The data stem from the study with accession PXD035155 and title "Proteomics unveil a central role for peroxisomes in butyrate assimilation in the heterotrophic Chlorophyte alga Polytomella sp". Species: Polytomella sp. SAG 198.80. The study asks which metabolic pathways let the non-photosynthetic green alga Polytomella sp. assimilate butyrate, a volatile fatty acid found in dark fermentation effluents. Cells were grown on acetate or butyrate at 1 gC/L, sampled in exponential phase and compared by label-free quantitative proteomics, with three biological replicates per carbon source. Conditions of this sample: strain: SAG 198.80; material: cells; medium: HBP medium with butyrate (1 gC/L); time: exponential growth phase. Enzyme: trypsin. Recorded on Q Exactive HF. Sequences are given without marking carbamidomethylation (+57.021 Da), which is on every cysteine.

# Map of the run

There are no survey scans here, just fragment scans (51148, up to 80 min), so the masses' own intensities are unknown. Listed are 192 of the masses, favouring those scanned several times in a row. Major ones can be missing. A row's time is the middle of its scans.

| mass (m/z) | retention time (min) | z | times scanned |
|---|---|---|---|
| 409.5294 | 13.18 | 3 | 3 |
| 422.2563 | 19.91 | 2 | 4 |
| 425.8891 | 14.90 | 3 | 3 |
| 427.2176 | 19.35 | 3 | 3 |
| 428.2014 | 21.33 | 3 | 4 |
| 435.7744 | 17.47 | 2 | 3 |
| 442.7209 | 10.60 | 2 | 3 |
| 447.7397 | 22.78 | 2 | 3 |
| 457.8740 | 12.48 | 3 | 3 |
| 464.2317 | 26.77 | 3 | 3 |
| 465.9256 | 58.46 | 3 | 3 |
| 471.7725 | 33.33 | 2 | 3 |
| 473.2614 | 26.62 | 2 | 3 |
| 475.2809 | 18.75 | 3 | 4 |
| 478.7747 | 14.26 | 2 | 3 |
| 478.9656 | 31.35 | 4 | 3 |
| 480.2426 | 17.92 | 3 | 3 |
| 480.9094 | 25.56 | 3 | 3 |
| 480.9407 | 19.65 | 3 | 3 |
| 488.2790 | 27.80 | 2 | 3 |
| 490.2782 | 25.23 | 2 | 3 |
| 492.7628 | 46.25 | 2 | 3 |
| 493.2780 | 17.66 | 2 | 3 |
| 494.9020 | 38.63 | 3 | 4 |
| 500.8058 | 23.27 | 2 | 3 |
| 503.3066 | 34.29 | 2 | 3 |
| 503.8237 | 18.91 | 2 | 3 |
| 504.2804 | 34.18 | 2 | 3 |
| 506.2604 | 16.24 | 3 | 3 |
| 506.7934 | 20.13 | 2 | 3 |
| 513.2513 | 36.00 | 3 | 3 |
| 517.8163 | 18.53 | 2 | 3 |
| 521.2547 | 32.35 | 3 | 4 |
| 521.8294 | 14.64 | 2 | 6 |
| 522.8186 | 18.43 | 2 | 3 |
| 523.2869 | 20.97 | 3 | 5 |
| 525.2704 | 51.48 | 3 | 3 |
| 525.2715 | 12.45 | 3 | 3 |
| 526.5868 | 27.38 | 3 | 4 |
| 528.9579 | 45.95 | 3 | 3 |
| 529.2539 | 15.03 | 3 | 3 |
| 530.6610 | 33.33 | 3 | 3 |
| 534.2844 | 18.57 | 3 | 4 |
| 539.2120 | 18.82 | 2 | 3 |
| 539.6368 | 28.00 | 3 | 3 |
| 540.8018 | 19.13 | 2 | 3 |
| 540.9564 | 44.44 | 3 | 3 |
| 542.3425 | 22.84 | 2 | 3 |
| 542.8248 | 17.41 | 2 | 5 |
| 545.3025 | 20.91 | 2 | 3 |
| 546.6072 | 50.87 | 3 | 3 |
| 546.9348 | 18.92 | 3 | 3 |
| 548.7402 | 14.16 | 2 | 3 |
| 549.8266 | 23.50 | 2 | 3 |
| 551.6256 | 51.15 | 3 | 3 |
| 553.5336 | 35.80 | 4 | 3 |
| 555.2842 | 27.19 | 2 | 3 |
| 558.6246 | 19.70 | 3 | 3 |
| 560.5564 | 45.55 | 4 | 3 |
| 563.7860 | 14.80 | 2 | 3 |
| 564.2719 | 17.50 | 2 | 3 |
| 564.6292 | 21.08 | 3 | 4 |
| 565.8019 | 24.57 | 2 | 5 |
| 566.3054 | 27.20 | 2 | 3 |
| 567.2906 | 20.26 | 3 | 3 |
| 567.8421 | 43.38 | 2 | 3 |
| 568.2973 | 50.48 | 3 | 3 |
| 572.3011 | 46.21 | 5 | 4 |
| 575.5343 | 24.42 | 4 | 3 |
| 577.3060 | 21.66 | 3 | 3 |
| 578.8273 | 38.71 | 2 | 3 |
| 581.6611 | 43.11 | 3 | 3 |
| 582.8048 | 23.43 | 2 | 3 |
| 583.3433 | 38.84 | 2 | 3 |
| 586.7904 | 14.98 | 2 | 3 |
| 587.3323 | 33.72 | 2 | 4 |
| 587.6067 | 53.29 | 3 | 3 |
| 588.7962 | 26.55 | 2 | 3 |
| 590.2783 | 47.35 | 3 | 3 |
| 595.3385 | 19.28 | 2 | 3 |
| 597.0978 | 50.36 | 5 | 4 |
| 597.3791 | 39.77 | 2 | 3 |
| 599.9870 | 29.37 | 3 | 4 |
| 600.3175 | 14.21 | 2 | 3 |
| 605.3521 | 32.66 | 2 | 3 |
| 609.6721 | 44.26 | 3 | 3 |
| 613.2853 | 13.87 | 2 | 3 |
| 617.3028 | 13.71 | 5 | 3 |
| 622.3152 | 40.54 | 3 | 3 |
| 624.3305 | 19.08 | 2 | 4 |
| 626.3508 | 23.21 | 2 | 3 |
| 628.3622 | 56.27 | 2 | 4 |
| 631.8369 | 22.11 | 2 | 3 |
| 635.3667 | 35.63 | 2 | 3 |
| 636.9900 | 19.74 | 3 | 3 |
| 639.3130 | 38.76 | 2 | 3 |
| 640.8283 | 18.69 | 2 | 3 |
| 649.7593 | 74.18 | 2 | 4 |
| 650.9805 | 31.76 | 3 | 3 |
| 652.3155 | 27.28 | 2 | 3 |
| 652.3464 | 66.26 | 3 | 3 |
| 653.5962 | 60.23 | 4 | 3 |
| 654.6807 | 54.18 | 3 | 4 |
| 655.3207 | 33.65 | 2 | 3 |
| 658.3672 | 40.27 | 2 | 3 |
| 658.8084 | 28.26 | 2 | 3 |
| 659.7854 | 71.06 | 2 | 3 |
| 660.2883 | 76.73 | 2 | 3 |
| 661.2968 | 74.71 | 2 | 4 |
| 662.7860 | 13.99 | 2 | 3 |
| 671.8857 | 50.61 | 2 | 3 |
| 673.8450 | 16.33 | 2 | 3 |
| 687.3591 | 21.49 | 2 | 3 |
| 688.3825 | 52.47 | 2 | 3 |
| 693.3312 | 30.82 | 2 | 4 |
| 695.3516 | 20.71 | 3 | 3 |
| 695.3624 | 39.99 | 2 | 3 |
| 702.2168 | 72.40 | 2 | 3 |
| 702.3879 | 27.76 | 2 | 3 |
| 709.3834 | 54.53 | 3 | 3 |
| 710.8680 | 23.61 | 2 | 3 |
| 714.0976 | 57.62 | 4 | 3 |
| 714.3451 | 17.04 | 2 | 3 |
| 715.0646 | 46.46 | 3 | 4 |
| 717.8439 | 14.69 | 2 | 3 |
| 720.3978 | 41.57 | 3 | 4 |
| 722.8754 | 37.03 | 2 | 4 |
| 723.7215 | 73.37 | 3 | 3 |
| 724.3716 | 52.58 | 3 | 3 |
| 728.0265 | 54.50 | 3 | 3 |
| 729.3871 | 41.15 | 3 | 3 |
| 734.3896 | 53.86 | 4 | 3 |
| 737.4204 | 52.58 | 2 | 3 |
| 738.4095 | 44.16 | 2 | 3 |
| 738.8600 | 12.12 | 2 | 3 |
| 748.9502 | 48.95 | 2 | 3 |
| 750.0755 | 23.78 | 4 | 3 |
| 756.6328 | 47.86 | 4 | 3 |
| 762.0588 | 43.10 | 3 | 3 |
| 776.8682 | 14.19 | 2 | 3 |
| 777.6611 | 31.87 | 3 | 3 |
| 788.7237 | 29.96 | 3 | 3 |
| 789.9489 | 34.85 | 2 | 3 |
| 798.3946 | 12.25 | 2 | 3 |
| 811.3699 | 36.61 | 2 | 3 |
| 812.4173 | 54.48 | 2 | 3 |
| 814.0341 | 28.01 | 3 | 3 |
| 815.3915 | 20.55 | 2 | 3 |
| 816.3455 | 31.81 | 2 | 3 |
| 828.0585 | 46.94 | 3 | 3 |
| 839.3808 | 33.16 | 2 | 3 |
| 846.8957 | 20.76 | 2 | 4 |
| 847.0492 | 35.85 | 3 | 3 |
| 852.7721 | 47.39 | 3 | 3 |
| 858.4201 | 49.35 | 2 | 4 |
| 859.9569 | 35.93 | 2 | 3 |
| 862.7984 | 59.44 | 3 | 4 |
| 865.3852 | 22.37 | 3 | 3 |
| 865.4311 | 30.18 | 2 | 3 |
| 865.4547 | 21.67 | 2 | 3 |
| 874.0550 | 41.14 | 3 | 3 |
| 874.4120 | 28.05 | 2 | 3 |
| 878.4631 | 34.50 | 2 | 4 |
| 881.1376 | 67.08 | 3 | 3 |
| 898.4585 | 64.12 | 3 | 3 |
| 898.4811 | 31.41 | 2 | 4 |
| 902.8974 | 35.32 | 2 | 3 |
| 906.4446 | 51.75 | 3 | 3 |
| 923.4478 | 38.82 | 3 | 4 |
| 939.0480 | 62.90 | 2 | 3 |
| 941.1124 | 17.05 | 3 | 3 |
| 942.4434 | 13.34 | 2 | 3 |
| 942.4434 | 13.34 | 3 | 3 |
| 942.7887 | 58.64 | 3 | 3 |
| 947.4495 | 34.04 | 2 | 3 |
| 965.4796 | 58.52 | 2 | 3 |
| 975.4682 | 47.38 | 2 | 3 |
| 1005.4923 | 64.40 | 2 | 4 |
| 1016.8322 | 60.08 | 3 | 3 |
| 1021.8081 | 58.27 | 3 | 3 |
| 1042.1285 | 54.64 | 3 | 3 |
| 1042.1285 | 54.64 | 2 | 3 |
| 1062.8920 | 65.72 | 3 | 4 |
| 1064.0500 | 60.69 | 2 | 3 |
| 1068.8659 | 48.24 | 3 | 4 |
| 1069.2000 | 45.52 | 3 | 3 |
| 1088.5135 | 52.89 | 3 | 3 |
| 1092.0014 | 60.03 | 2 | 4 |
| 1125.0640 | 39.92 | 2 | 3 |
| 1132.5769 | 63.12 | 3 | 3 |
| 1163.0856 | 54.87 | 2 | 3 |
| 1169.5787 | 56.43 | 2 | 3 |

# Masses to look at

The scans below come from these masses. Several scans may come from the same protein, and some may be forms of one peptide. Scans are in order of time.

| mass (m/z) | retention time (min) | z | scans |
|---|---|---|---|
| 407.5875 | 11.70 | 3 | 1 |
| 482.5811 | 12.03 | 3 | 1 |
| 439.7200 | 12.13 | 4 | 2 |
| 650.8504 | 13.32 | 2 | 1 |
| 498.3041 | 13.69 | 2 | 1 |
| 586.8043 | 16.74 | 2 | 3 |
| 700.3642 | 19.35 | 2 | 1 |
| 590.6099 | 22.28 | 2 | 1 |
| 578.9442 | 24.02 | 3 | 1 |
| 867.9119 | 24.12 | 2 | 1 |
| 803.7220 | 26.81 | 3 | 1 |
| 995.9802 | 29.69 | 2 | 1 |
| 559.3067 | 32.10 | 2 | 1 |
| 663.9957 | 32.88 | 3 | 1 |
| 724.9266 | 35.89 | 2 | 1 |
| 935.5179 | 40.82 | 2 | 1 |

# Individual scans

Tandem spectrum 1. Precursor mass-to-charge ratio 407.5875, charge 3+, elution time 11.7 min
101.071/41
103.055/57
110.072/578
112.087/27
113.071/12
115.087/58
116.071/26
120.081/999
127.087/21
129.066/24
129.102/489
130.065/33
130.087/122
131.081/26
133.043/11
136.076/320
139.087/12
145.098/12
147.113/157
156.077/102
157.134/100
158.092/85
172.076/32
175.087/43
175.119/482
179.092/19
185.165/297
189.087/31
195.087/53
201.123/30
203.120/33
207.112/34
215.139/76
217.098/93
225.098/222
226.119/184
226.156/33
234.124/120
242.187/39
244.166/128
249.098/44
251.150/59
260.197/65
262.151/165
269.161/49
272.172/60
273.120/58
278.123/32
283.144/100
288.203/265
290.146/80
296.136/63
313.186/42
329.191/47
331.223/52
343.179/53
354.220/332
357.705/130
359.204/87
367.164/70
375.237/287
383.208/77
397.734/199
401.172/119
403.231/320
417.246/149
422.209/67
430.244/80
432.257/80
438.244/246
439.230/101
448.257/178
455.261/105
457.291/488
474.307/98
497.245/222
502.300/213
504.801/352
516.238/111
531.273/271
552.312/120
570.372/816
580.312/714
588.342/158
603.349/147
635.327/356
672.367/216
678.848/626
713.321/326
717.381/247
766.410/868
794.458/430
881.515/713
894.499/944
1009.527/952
Explained peaks: y(1) +K 147.113, y(2) +P 244.166, y(4) +GR 457.291, y(5) +L 570.372, y(6)++ +H 354.220, y(7) +S 794.458, y(7)++ 397.734, y(8)++ +T 448.257, y(9)++ +L 504.801, y(1)-H2O 129.102, y(1)-NH3 130.087, y(2)-H2O 226.156, a(2) 185.165, int(LTSH) 439.230, immonium H 110.072, immonium R-NH3 112.087
Ranked matches:
  VILTSHLGRPK 0.99
Source protein: Phosphoglycerate kinase (A6XGS2, Polytomella parva)

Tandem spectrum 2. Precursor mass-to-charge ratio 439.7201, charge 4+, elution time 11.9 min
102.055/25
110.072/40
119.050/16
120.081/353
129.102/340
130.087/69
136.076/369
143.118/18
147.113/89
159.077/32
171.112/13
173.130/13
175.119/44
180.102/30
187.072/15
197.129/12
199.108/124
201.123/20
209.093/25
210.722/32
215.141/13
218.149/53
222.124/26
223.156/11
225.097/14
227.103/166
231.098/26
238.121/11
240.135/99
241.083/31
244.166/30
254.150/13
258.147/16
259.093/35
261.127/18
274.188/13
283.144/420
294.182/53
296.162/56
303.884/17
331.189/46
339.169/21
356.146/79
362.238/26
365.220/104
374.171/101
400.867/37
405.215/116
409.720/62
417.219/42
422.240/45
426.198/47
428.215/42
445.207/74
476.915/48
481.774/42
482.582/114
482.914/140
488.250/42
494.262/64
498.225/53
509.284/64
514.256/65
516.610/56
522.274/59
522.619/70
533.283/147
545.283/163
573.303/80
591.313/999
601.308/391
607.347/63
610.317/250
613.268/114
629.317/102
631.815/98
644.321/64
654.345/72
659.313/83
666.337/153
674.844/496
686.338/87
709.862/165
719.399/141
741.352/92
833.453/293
Explained peaks: y(1) +K 147.113, y(2) +A 218.149, y(3) +F 365.220, y(4) +E 494.262, y(5) +P 591.313, y(5)++ 296.162, y(6) +K 719.399, y(7) +N 833.453, y(10)++ +EEK 610.317, y(11)++ +E 674.844, y(12)+++ +P 482.582, b(10)++ 631.815, y(1)-H2O 129.102, y(1)-NH3 130.087, y(2)-NH3 201.123, y(5)-H2O 573.303, y(10)-H2O++ 601.308, y(11)-NH3++ 666.337, a(2) 283.144, int(PE-CO) 199.108, int(PE-H2O) 209.093, int(PE) 227.103, int(EE-CO) 231.098, int(EK-H2O) 240.135, int(EE-H2O) 241.083, int(EK) 258.147, int(EE) 259.093, int(PEE) 356.146, int(PEF) 374.171, int(PEFA) 445.207, immonium E 102.055, immonium F 120.081, immonium Y 136.076, y(12)+++ 13C 482.914
Ranked matches:
  FYPEEEKNKPEFAK 0.99
Source protein: Phosphoglycerate kinase (A6XGS2, Polytomella parva)

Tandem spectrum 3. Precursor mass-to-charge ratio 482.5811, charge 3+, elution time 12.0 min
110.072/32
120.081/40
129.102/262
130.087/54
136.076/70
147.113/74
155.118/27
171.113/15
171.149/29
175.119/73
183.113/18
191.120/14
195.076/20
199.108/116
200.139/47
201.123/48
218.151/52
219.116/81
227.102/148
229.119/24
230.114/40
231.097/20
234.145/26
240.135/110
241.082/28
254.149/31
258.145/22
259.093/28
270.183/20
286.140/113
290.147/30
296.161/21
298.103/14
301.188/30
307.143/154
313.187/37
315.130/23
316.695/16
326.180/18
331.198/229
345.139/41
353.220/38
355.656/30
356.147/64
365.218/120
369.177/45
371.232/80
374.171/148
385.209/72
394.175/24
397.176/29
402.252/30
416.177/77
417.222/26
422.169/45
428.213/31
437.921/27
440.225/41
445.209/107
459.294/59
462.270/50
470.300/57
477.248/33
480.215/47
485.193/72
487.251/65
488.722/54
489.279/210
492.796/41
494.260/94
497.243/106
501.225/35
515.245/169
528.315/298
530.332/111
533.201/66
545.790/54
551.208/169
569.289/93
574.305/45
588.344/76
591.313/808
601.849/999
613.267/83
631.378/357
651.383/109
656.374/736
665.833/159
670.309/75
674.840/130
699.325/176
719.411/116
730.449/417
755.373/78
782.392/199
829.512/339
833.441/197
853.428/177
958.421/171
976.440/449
Relative to scan 2, the neutral mass is about 310.13 Da lighter. Recurring here: scan 2's y(2), y(3), y(4), y(5), y(5)++, y(6), y(7) and y(11)++.
Explained peaks: y(1) +K 147.113, y(2) +A 218.151, y(3) +F 365.218, y(3)++ 183.113, y(4) +E 494.260, y(5) +P 591.313, y(5)++ 296.161, y(6) +K 719.411, y(7) +N 833.441, y(7)++ 417.222, y(9)++ +EK 545.790, y(11)++ +EE 674.840, b(2) +PE 227.102, b(3) +E 356.147, b(4) +E 485.193, b(5)++ +K 307.143, b(7)++ +NK 428.213, y(1)-H2O 129.102, y(1)-NH3 130.087, y(2)-H2O 200.139, y(2)-NH3 201.123, y(11)-H2O++ 665.833, b(6)-NH3++ 355.656, a(2) 199.108, int(PEF) 374.171, int(PEFA) 445.209, immonium F 120.081
Ranked matches:
  PEEEKNKPEFAK 0.99
Source protein: Phosphoglycerate kinase (A6XGS2, Polytomella parva)

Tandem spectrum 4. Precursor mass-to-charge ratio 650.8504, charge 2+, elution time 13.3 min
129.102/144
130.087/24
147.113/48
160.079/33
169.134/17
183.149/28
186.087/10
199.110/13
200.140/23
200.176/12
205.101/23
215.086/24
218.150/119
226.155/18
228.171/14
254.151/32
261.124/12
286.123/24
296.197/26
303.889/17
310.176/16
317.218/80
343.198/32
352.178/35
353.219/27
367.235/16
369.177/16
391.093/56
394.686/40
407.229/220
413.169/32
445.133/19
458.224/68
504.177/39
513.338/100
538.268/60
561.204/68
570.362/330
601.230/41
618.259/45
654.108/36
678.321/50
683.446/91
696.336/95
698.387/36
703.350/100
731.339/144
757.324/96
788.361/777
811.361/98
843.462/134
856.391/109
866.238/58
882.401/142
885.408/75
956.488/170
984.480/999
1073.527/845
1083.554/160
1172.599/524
Explained peaks: y(1) +K 147.113, y(2) +A 218.150, y(3) +V 317.218, y(5) +PV 513.338, y(6) +G 570.362, y(7) +I 683.446, y(10) +DDC 1073.527, y(11) +V 1172.599, b(2) +KV 228.171, b(3) +D 343.198, b(4) +D 458.224, b(5) +C 618.259, b(6) +I 731.339, b(7) +G 788.361, b(7)++ 394.686, b(8) +P 885.408, b(9) +V 984.480, b(10) +V 1083.554, y(1)-H2O 129.102, y(1)-NH3 130.087, y(2)-H2O 200.140, b(5)-NH3 601.230, a(2) 200.176, a(9) 956.488, int(GPV) 254.151, int(PVV) 296.197, int(GPVV) 353.219, int(IGPV) 367.235, int(DDC) 391.093, int(DDCI) 504.177
Ranked matches:
  KVDDCIGPVVAK 0.99
Source protein: Phosphoglycerate kinase (A6XGS2, Polytomella parva)
Looks chimeric with: MTANADGTMPYK/2 at m/z 650.29, with y(2) 310.176, y(3) 407.229, y(4) 538.268, y(6) 696.336, y(7) 811.361, y(8) 882.401

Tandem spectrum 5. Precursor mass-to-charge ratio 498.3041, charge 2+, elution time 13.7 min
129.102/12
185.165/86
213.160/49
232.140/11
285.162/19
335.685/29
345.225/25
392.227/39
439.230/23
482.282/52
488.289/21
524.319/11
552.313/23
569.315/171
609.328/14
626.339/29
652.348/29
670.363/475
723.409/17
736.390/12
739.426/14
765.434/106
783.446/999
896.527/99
Against scan 1, the neutral mass is about 225.15 Da lighter. Shifted by that mass, divided by the ion's charge: scan 1's y(4) to 232.140 (y(2) here), y(5) to 345.225 (y(3) here), y(7) to 569.315 (y(5) here), y(7)++ to 285.162 (y(5)++ here), y(8)++ to 335.685 (y(6)++ here).
Explained peaks: y(2) +GR 232.140, y(3) +L 345.225, y(4) +H 482.282, y(5) +S 569.315, y(5)++ 285.162, y(6) +T 670.363, y(6)++ 335.685, y(7) +L 783.446, y(7)++ 392.227, y(8) +I 896.527, b(2) +VI 213.160, y(6)-H2O 652.348, y(7)-H2O 765.434, a(2) 185.165, int(LTSH) 439.230
Ranked matches:
  VILTSHLGR 0.99
Source protein: Phosphoglycerate kinase (A6XGS2, Polytomella parva)

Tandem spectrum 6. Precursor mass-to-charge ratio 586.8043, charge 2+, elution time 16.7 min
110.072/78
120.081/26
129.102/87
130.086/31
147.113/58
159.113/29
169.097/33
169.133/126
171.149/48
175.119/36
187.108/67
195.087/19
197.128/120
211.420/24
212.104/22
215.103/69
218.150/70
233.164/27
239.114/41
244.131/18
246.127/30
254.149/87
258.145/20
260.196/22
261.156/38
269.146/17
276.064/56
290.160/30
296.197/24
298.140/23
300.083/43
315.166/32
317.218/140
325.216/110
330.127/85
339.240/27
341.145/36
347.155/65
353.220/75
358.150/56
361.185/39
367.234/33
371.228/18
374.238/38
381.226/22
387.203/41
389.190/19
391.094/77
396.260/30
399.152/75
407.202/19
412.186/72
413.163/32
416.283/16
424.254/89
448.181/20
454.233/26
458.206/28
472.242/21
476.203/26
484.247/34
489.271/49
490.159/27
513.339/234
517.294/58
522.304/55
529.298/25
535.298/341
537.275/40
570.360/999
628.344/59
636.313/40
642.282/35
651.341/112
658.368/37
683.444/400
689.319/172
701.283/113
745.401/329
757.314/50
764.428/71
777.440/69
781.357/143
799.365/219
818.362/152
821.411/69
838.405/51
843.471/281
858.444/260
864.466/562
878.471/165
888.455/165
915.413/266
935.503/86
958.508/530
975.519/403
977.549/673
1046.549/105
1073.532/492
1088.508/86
Compared with scan 4, this peptide measures about 128.09 Da lighter. Recurring here: scan 4's y(1), y(2), y(3), y(5), y(6), y(7) and y(10). Moved by the same mass: that scan's b(3) to 215.103 (b(2) here), b(4) to 330.127 (b(3) here), b(5) to 490.159 (b(4) here), b(8) to 757.314 (b(7) here).
Explained peaks: y(1) +K 147.113, y(2) +A 218.150, y(3) +V 317.218, y(4) +V 416.283, y(5) +P 513.339, y(6) +G 570.360, y(7) +I 683.444, y(8) +C 843.471, y(9) +D 958.508, y(10) +D 1073.532, b(2) +VD 215.103, b(3) +D 330.127, b(4) +C 490.159, b(7) +IGP 757.314, y(1)-H2O 129.102, y(1)-NH3 130.086, a(2) 187.108, int(GPV) 254.149, int(PVV) 296.197, int(GPVV) 353.220, int(IGPV) 367.234, int(DDC) 391.094
Ranked matches:
  VDDCIGPVVAK 0.99
Source protein: Phosphoglycerate kinase (A6XGS2, Polytomella parva)

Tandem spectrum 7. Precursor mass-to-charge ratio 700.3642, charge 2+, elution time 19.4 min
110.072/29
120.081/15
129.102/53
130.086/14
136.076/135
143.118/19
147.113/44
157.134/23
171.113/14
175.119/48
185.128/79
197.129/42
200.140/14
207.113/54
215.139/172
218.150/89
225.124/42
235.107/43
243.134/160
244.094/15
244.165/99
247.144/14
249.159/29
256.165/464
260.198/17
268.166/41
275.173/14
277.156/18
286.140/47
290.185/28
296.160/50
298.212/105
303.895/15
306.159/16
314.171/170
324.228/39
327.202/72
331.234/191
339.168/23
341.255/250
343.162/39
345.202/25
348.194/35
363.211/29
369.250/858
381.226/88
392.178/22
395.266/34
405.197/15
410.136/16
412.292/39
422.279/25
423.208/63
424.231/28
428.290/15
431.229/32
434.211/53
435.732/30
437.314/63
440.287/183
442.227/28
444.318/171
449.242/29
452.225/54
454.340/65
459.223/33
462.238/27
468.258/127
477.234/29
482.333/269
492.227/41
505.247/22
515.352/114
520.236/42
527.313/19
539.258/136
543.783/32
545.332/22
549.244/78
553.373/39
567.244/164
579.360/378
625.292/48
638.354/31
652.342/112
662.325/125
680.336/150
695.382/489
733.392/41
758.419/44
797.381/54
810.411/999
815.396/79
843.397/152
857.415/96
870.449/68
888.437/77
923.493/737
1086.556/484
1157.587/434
Explained peaks: y(1) +K 147.113, y(2) +P 244.165, y(3) +H 381.226, y(4) +S 468.258, y(6) +AV 638.354, y(7) +G 695.382, y(7)++ 348.194, y(8) +D 810.411, y(9) +L 923.493, y(10) +Y 1086.556, y(10)++ 543.783, y(11) +A 1157.587, b(2) +EL 243.134, b(3) +A 314.171, b(4) +Y 477.234, y(1)-H2O 129.102, y(1)-NH3 130.086, y(3)-H2O 363.211, b(2)-H2O 225.124, b(3)-H2O 296.160, b(4)-H2O 459.223, b(8)-H2O 815.396, a(2) 215.139, a(4) 449.242, int(AV-CO) 143.118, int(LA-CO) 157.134, int(AV) 171.113, int(LA) 185.128, int(AY-CO) 207.113, int(AY) 235.107, int(DGA) 244.094, int(YL-CO) 249.159, int(YL) 277.156, int(LDG) 286.140, int(DGAV) 343.162, immonium H 110.072, immonium Y 136.076
Ranked matches:
  ELAYLDGAVSHPK 0.99
Source protein: Phosphoglycerate kinase (A6XGS2, Polytomella parva)

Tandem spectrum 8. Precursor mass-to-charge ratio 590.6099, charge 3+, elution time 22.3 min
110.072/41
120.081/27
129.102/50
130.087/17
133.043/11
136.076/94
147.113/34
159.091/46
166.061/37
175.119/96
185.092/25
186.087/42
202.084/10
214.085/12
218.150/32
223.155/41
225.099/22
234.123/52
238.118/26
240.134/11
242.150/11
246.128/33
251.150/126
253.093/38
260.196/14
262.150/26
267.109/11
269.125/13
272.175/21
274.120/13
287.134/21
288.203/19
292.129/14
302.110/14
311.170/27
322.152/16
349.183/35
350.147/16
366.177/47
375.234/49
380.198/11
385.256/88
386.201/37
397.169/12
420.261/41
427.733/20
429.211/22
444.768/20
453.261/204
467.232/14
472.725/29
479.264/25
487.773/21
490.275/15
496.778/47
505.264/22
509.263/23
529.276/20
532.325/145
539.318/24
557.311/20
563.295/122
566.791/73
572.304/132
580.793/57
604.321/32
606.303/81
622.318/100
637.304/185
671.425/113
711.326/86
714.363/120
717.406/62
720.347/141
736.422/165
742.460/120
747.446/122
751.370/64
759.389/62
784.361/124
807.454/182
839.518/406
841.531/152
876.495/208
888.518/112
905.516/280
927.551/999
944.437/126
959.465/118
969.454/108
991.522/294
Explained peaks: y(1) +K 147.113, y(2) +A 218.150, y(5) +ATD 505.264, y(6) +T 606.303, y(7) +N 720.347, y(8)++ +H 429.211, y(9) +S 944.437, y(9)++ 472.725, y(10)++ +L 529.276, y(11)++ +W 622.318, y(1)-H2O 129.102, y(1)-NH3 130.087, immonium H 110.072, immonium Y 136.076, immonium W 159.091
Ranked matches:
  EAYYWLSHNTATDAK 0.90
Source protein: STT3/PglB/AglB core domain-containing protein (PPAR00522_LOCUS9186, A0A7S0YF07, Polytomella parva)

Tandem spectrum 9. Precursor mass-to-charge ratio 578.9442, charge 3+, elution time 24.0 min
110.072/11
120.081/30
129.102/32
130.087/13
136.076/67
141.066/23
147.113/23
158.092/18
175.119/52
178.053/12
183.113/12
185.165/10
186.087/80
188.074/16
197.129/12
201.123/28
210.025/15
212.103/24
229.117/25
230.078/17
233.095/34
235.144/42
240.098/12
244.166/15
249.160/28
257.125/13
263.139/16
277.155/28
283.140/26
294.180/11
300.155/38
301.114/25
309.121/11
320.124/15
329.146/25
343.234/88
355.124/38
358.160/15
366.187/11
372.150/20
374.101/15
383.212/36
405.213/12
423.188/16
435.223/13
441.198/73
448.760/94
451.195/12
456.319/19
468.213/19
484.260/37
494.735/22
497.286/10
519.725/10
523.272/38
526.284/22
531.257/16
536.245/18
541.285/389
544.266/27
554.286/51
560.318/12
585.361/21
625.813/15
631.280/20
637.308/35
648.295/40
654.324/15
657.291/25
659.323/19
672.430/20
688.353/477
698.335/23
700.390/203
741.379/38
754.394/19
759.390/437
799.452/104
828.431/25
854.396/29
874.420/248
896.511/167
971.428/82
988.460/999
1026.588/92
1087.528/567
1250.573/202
Explained peaks: y(1) +R 175.119, y(3) +AH 383.212, y(4) +T 484.260, y(5) +G 541.285, y(6) +F 688.353, y(7) +A 759.390, y(8) +D 874.420, y(9) +N 988.460, y(9)++ 494.735, y(10) +V 1087.528, y(10)++ 544.266, b(2) +AN 186.087, b(3) +A 257.125, b(4) +D 372.150, b(6) +LY 648.295, y(3)-NH3 366.187, y(5)-H2O 523.272, y(7)-H2O 741.379, y(9)-NH3 971.428, b(3)-NH3 240.098, b(4)-NH3 355.124, b(5)-NH3 468.213, b(6)-NH3 631.280, a(2) 158.092, int(DL-CO) 201.123, int(DL) 229.117, int(ND) 230.078, int(YV-CO) 235.144, int(LY-CO) 249.160, int(YV) 263.139, int(LY) 277.155, int(ADL) 300.155, int(NAD) 301.114, int(VND) 329.146, immonium H 110.072, immonium F 120.081, immonium Y 136.076
Ranked matches:
  ANADLYVNDAFGTAHR 0.99
Source protein: Phosphoglycerate kinase (A6XGS2, Polytomella parva)

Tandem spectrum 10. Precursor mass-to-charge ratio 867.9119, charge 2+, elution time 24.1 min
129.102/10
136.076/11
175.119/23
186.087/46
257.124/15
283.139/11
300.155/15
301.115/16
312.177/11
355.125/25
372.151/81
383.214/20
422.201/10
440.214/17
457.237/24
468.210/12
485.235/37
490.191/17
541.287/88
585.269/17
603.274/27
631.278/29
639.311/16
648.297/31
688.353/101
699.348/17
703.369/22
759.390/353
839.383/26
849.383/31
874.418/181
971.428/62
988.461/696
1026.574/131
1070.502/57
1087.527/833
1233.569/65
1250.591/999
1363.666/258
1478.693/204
The same neutral mass as scan 9, in a different charge state and at about the same time. Shared peaks include scan 9's y(1), y(3), y(5), y(6), y(7), y(8), y(9) and y(10).
Explained peaks: y(1) +R 175.119, y(2) +H 312.177, y(3) +A 383.214, y(5) +GT 541.287, y(6) +F 688.353, y(7) +A 759.390, y(8) +D 874.418, y(9) +N 988.461, y(10) +V 1087.527, y(11) +Y 1250.591, y(12) +L 1363.666, y(13) +D 1478.693, b(2) +AN 186.087, b(3) +A 257.124, b(4) +D 372.151, b(5) +L 485.235, b(6) +Y 648.297, y(9)-NH3 971.428, y(10)-NH3 1070.502, b(4)-NH3 355.125, b(5)-NH3 468.210, b(6)-NH3 631.278, a(5) 457.237, int(ADL) 300.155, int(NAD) 301.115, immonium Y 136.076
Ranked matches:
  ANADLYVNDAFGTAHR 0.99
Source protein: Phosphoglycerate kinase (A6XGS2, Polytomella parva)

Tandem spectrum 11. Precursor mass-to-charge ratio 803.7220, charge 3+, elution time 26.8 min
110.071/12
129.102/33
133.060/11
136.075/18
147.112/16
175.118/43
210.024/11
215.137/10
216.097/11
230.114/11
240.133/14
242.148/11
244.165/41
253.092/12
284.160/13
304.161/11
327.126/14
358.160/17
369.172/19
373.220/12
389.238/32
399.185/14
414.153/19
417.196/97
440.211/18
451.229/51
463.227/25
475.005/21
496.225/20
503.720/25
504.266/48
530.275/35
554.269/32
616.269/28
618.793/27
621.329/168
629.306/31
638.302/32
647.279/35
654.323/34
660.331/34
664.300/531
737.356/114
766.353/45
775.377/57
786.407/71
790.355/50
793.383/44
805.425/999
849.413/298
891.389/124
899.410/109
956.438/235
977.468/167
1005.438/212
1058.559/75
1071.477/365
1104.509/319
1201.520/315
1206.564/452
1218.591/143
Explained peaks: y(1) +R 175.118, y(6) 664.300, y(8) +GK 849.413, y(9) +Q 977.468, y(11) +TQ 1206.564, b(5) 616.269, b(7) +FQ 891.389, b(8) +N 1005.438, b(9) +V 1104.509, y(6)-NH3 647.279, y(7)-NH3 775.377, immonium H 110.071, immonium Y 136.075
Ranked matches:
  LSYHDFQNVVTQQGKPGGYDR 0.90
Source protein: STT3/PglB/AglB core domain-containing protein (PPAR00522_LOCUS9186, A0A7S0YF07, Polytomella parva)

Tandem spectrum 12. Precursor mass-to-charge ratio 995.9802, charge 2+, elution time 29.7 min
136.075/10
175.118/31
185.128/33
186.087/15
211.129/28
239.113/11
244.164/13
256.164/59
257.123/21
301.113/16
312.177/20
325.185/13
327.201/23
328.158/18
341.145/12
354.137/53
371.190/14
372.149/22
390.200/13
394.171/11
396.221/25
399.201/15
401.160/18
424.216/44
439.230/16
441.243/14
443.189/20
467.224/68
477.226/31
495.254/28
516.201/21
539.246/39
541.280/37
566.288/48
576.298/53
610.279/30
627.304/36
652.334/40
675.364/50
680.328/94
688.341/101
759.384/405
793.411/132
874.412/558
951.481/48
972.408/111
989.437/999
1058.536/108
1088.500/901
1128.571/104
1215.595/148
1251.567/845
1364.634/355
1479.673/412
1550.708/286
Relative to scan 9, the neutral mass is about 256.14 Da heavier. Shared peaks include that scan's y(1), y(5), y(6), y(7) and y(8).
Explained peaks: y(1) +R 175.118, y(2) +H 312.177, y(5) +GTA 541.280, y(6) +F 688.341, y(7) +A 759.384, y(8) +D 874.412, y(9) +N[+0.9840] 989.437, y(10) +V 1088.500, y(11) +Y 1251.567, y(13) +DL 1479.673, y(14) +A 1550.708, b(2) +AL 185.128, b(3) +A 256.164, b(4) +A 327.201, b(5) +N 441.243, b(7) +AD 627.304, y(9)-NH3 972.408, b(5)-NH3 424.216, b(6)-NH3 495.254, b(7)-NH3 610.279, int(AN) 186.087, int(AAN) 257.123, int(NAD) 301.113, int(AANA) 328.158, int(ANAD) 372.149, immonium Y 136.075
Ranked matches:
  ALAANADLYVN[+0.9840]DAFGTAHR 0.99
Source protein: Phosphoglycerate kinase (A6XGS2, Polytomella parva)

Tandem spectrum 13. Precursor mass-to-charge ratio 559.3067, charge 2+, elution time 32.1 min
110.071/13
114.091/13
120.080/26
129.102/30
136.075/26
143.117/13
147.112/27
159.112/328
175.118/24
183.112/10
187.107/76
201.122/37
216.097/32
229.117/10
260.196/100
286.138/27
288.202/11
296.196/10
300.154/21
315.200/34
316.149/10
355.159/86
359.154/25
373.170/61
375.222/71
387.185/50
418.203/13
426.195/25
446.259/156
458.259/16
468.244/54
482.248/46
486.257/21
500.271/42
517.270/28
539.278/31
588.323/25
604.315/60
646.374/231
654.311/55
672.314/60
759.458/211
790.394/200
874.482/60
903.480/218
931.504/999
Explained peaks: y(1) +K 147.112, y(2) +L 260.196, y(3) +D 375.222, y(4) +A 446.259, y(6) +SI 646.374, y(7) +L 759.458, y(8) +D 874.482, y(9) +G 931.504, b(2) +SV 187.107, b(4) +GD 359.154, y(1)-H2O 129.102, a(2) 159.112, int(LS-H2O) 183.112, int(LS) 201.122, int(DL) 229.117, int(GDL) 286.138, int(IAD) 300.154, int(DLS) 316.149, int(GDLS) 373.170, int(SIAD) 387.185
Ranked matches:
  SVGDLSIADLK 0.99
Source protein: Phosphoglycerate kinase (A6XGS2, Polytomella parva)

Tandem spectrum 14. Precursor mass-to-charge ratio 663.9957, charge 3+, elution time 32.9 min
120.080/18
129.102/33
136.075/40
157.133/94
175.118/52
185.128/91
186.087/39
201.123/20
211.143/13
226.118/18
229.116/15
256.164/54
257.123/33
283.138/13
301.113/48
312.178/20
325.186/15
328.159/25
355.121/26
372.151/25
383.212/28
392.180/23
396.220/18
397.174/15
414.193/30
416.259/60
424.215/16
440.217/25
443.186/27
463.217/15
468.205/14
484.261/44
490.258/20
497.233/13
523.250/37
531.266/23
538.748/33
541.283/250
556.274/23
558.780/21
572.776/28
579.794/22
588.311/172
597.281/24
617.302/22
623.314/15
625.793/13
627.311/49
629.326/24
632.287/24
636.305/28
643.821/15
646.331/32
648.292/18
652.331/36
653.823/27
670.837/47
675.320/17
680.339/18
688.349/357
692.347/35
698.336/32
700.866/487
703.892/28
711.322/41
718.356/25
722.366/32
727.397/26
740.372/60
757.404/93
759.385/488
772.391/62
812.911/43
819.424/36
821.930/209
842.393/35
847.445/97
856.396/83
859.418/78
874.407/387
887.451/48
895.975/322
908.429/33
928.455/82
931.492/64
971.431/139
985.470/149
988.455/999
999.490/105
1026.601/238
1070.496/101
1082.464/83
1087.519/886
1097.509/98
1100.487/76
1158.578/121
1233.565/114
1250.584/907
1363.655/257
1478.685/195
Against scan 12, this peptide measures about 0.98 Da lighter. Recurring here: scan 12's b(3), b(7), y(1), y(2), y(5), y(6), y(7) and y(8). Moved by the same mass: scan 12's y(9) to 988.455, y(10) to 1087.519, y(11) to 1250.584, y(13) to 1478.685.
Explained peaks: y(1) +R 175.118, y(2) +H 312.178, y(3) +A 383.212, y(4) +T 484.261, y(5) +G 541.283, y(6) +F 688.349, y(7) +A 759.385, y(8) +D 874.407, y(9) +N 988.455, y(10) +V 1087.519, y(11) +Y 1250.584, y(11)++ 625.793, y(12) +L 1363.655, y(13) +D 1478.685, b(2) +AL 185.128, b(3) +A 256.164, b(7) 627.311, b(18)++ 908.429, y(8)-H2O 856.396, y(9)-NH3 971.431, y(10)-NH3 1070.496, y(11)-NH3 1233.565, b(5)-NH3 424.215, a(2) 157.133, int(AN) 186.087, int(DL-CO) 201.123, int(DL) 229.116, int(AAN) 257.123, int(NAD) 301.113, int(AANA) 328.159, int(ANAD) 372.151, int(DLY) 392.180, int(NADL) 414.193, int(ADLY) 463.217, immonium F 120.080, immonium Y 136.075
Ranked matches:
  ALAANADLYVNDAFGTAHR 0.99
Source protein: Phosphoglycerate kinase (A6XGS2, Polytomella parva)

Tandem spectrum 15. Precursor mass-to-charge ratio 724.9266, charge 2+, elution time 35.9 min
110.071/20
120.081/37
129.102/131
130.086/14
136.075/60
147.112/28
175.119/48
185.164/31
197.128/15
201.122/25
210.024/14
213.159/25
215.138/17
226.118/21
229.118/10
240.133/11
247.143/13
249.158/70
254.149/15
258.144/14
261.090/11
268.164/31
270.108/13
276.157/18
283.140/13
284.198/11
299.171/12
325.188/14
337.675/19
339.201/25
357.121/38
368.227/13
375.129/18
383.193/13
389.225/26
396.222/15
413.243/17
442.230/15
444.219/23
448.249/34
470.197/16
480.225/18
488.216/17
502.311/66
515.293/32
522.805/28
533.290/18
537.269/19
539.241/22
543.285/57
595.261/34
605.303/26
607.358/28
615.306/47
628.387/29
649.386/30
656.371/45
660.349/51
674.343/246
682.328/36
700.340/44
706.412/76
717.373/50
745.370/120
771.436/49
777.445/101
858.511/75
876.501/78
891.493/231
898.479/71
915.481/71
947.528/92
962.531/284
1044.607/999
Explained peaks: y(1) +K 147.112, y(2) +E 276.157, y(5) +FLL 649.386, y(6) +G 706.412, y(7) +A 777.445, y(7)++ 389.225, y(10) +PAV 1044.607, y(10)++ 522.805, b(9) 947.528, y(1)-H2O 129.102, y(1)-NH3 130.086, y(2)-H2O 258.144, y(8)-H2O 858.511, a(2) 249.158, int(PAV) 268.164, int(AVAG) 299.171, int(PAVA) 339.201, int(PAVAG) 396.222, immonium F 120.081, immonium Y 136.075
Ranked matches:
  YLKPAVAGFLLEK 0.99
Source protein: Phosphoglycerate kinase (A6XGS2, Polytomella parva)

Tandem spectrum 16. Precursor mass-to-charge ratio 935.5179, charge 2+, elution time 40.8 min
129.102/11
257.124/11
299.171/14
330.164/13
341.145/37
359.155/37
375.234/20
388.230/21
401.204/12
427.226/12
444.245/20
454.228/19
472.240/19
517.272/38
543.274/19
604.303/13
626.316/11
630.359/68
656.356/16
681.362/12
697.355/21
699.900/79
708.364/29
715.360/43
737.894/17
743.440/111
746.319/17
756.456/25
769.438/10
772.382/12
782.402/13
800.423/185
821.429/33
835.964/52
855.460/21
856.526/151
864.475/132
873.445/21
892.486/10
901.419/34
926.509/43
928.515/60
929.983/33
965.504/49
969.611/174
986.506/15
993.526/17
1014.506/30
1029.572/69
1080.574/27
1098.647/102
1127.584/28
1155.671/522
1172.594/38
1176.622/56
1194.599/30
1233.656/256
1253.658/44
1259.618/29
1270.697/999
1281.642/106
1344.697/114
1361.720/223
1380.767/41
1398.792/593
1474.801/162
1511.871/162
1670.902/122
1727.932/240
Explained peaks: y(3) +NVR 388.230, y(4) +E 517.272, y(5) +L 630.359, y(6) +L 743.440, y(7) +L 856.526, y(8) +I 969.611, y(9) +E 1098.647, y(10) +G 1155.671, y(11) +D 1270.697, y(12) +K 1398.792, y(12)++ 699.900, y(13) +L 1511.871, y(15) +SE 1727.932, y(15)++ 864.475, b(4) 359.155, b(5) +L 472.240, b(7) +KD 715.360, b(8) +G 772.382, b(9) +E 901.419, b(10) +I 1014.506, b(11) +L 1127.584, y(11)-NH3 1253.658, y(12)-H2O 1380.767, b(4)-H2O 341.145, b(5)-H2O 454.228, b(7)-H2O 697.355, a(5) 444.245, parent-H2O++ 926.509, int(SEL) 330.164, int(ASEL) 401.204
Ranked matches:
  AASELKDGEILLLENVR 0.99
Source protein: Phosphoglycerate kinase (A6XGS2, Polytomella parva)
Looks chimeric with: AVQQSTGTVAMGPVIQGFTKPVNDLSR/3 at m/z 934.49, with b(3) 299.171, y(3) 375.234, b(4) 427.226, y(5) 604.303, y(7) 800.423, y(8) 928.515, y(9) 1029.572, y(11) 1233.656, y(12) 1361.720, y(13) 1474.801

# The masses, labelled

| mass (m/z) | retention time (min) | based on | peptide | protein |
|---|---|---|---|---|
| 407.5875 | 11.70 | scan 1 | VILTSHLGRPK | Phosphoglycerate kinase (A6XGS2) |
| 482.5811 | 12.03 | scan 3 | PEEEKNKPEFAK | Phosphoglycerate kinase (A6XGS2) |
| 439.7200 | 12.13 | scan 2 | FYPEEEKNKPEFAK | Phosphoglycerate kinase (A6XGS2) |
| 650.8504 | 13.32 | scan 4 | KVDDCIGPVVAK | Phosphoglycerate kinase (A6XGS2) |
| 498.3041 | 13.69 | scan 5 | VILTSHLGR | Phosphoglycerate kinase (A6XGS2) |
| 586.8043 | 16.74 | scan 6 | VDDCIGPVVAK | Phosphoglycerate kinase (A6XGS2) |
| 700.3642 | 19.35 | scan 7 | ELAYLDGAVSHPK | Phosphoglycerate kinase (A6XGS2) |
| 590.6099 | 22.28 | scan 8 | EAYYWLSHNTATDAK | STT3/PglB/AglB core domain-containing protein (A0A7S0YF07) |
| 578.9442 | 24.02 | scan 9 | ANADLYVNDAFGTAHR | Phosphoglycerate kinase (A6XGS2) |
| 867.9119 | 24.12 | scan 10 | ANADLYVNDAFGTAHR | Phosphoglycerate kinase (A6XGS2) |
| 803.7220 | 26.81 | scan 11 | LSYHDFQNVVTQQGKPGGYDR | STT3/PglB/AglB core domain-containing protein (A0A7S0YF07) |
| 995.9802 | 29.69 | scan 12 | ALAANADLYVN[+0.9840]DAFGTAHR | Phosphoglycerate kinase (A6XGS2) |
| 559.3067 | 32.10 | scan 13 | SVGDLSIADLK | Phosphoglycerate kinase (A6XGS2) |
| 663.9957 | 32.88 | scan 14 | ALAANADLYVNDAFGTAHR | Phosphoglycerate kinase (A6XGS2) |
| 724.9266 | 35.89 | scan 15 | YLKPAVAGFLLEK | Phosphoglycerate kinase (A6XGS2) |
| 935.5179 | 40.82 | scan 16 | AASELKDGEILLLENVR | Phosphoglycerate kinase (A6XGS2) |

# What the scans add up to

- Scans 1, 2, 3, 4, 5, 6, 7, 9, 10, 12, 13, 14, 15 and 16: 12 peptides of Phosphoglycerate kinase (A6XGS2, Polytomella parva). These scans cover residues 40-50, 94-104, 130-191 and 202-227 of its 259 residues.
- Scans 8 and 11: 2 peptides of STT3/PglB/AglB core domain-containing protein (PPAR00522_LOCUS9186, A0A7S0YF07, Polytomella parva). These scans cover residues 72-86 and 205-225 of its 274 residues.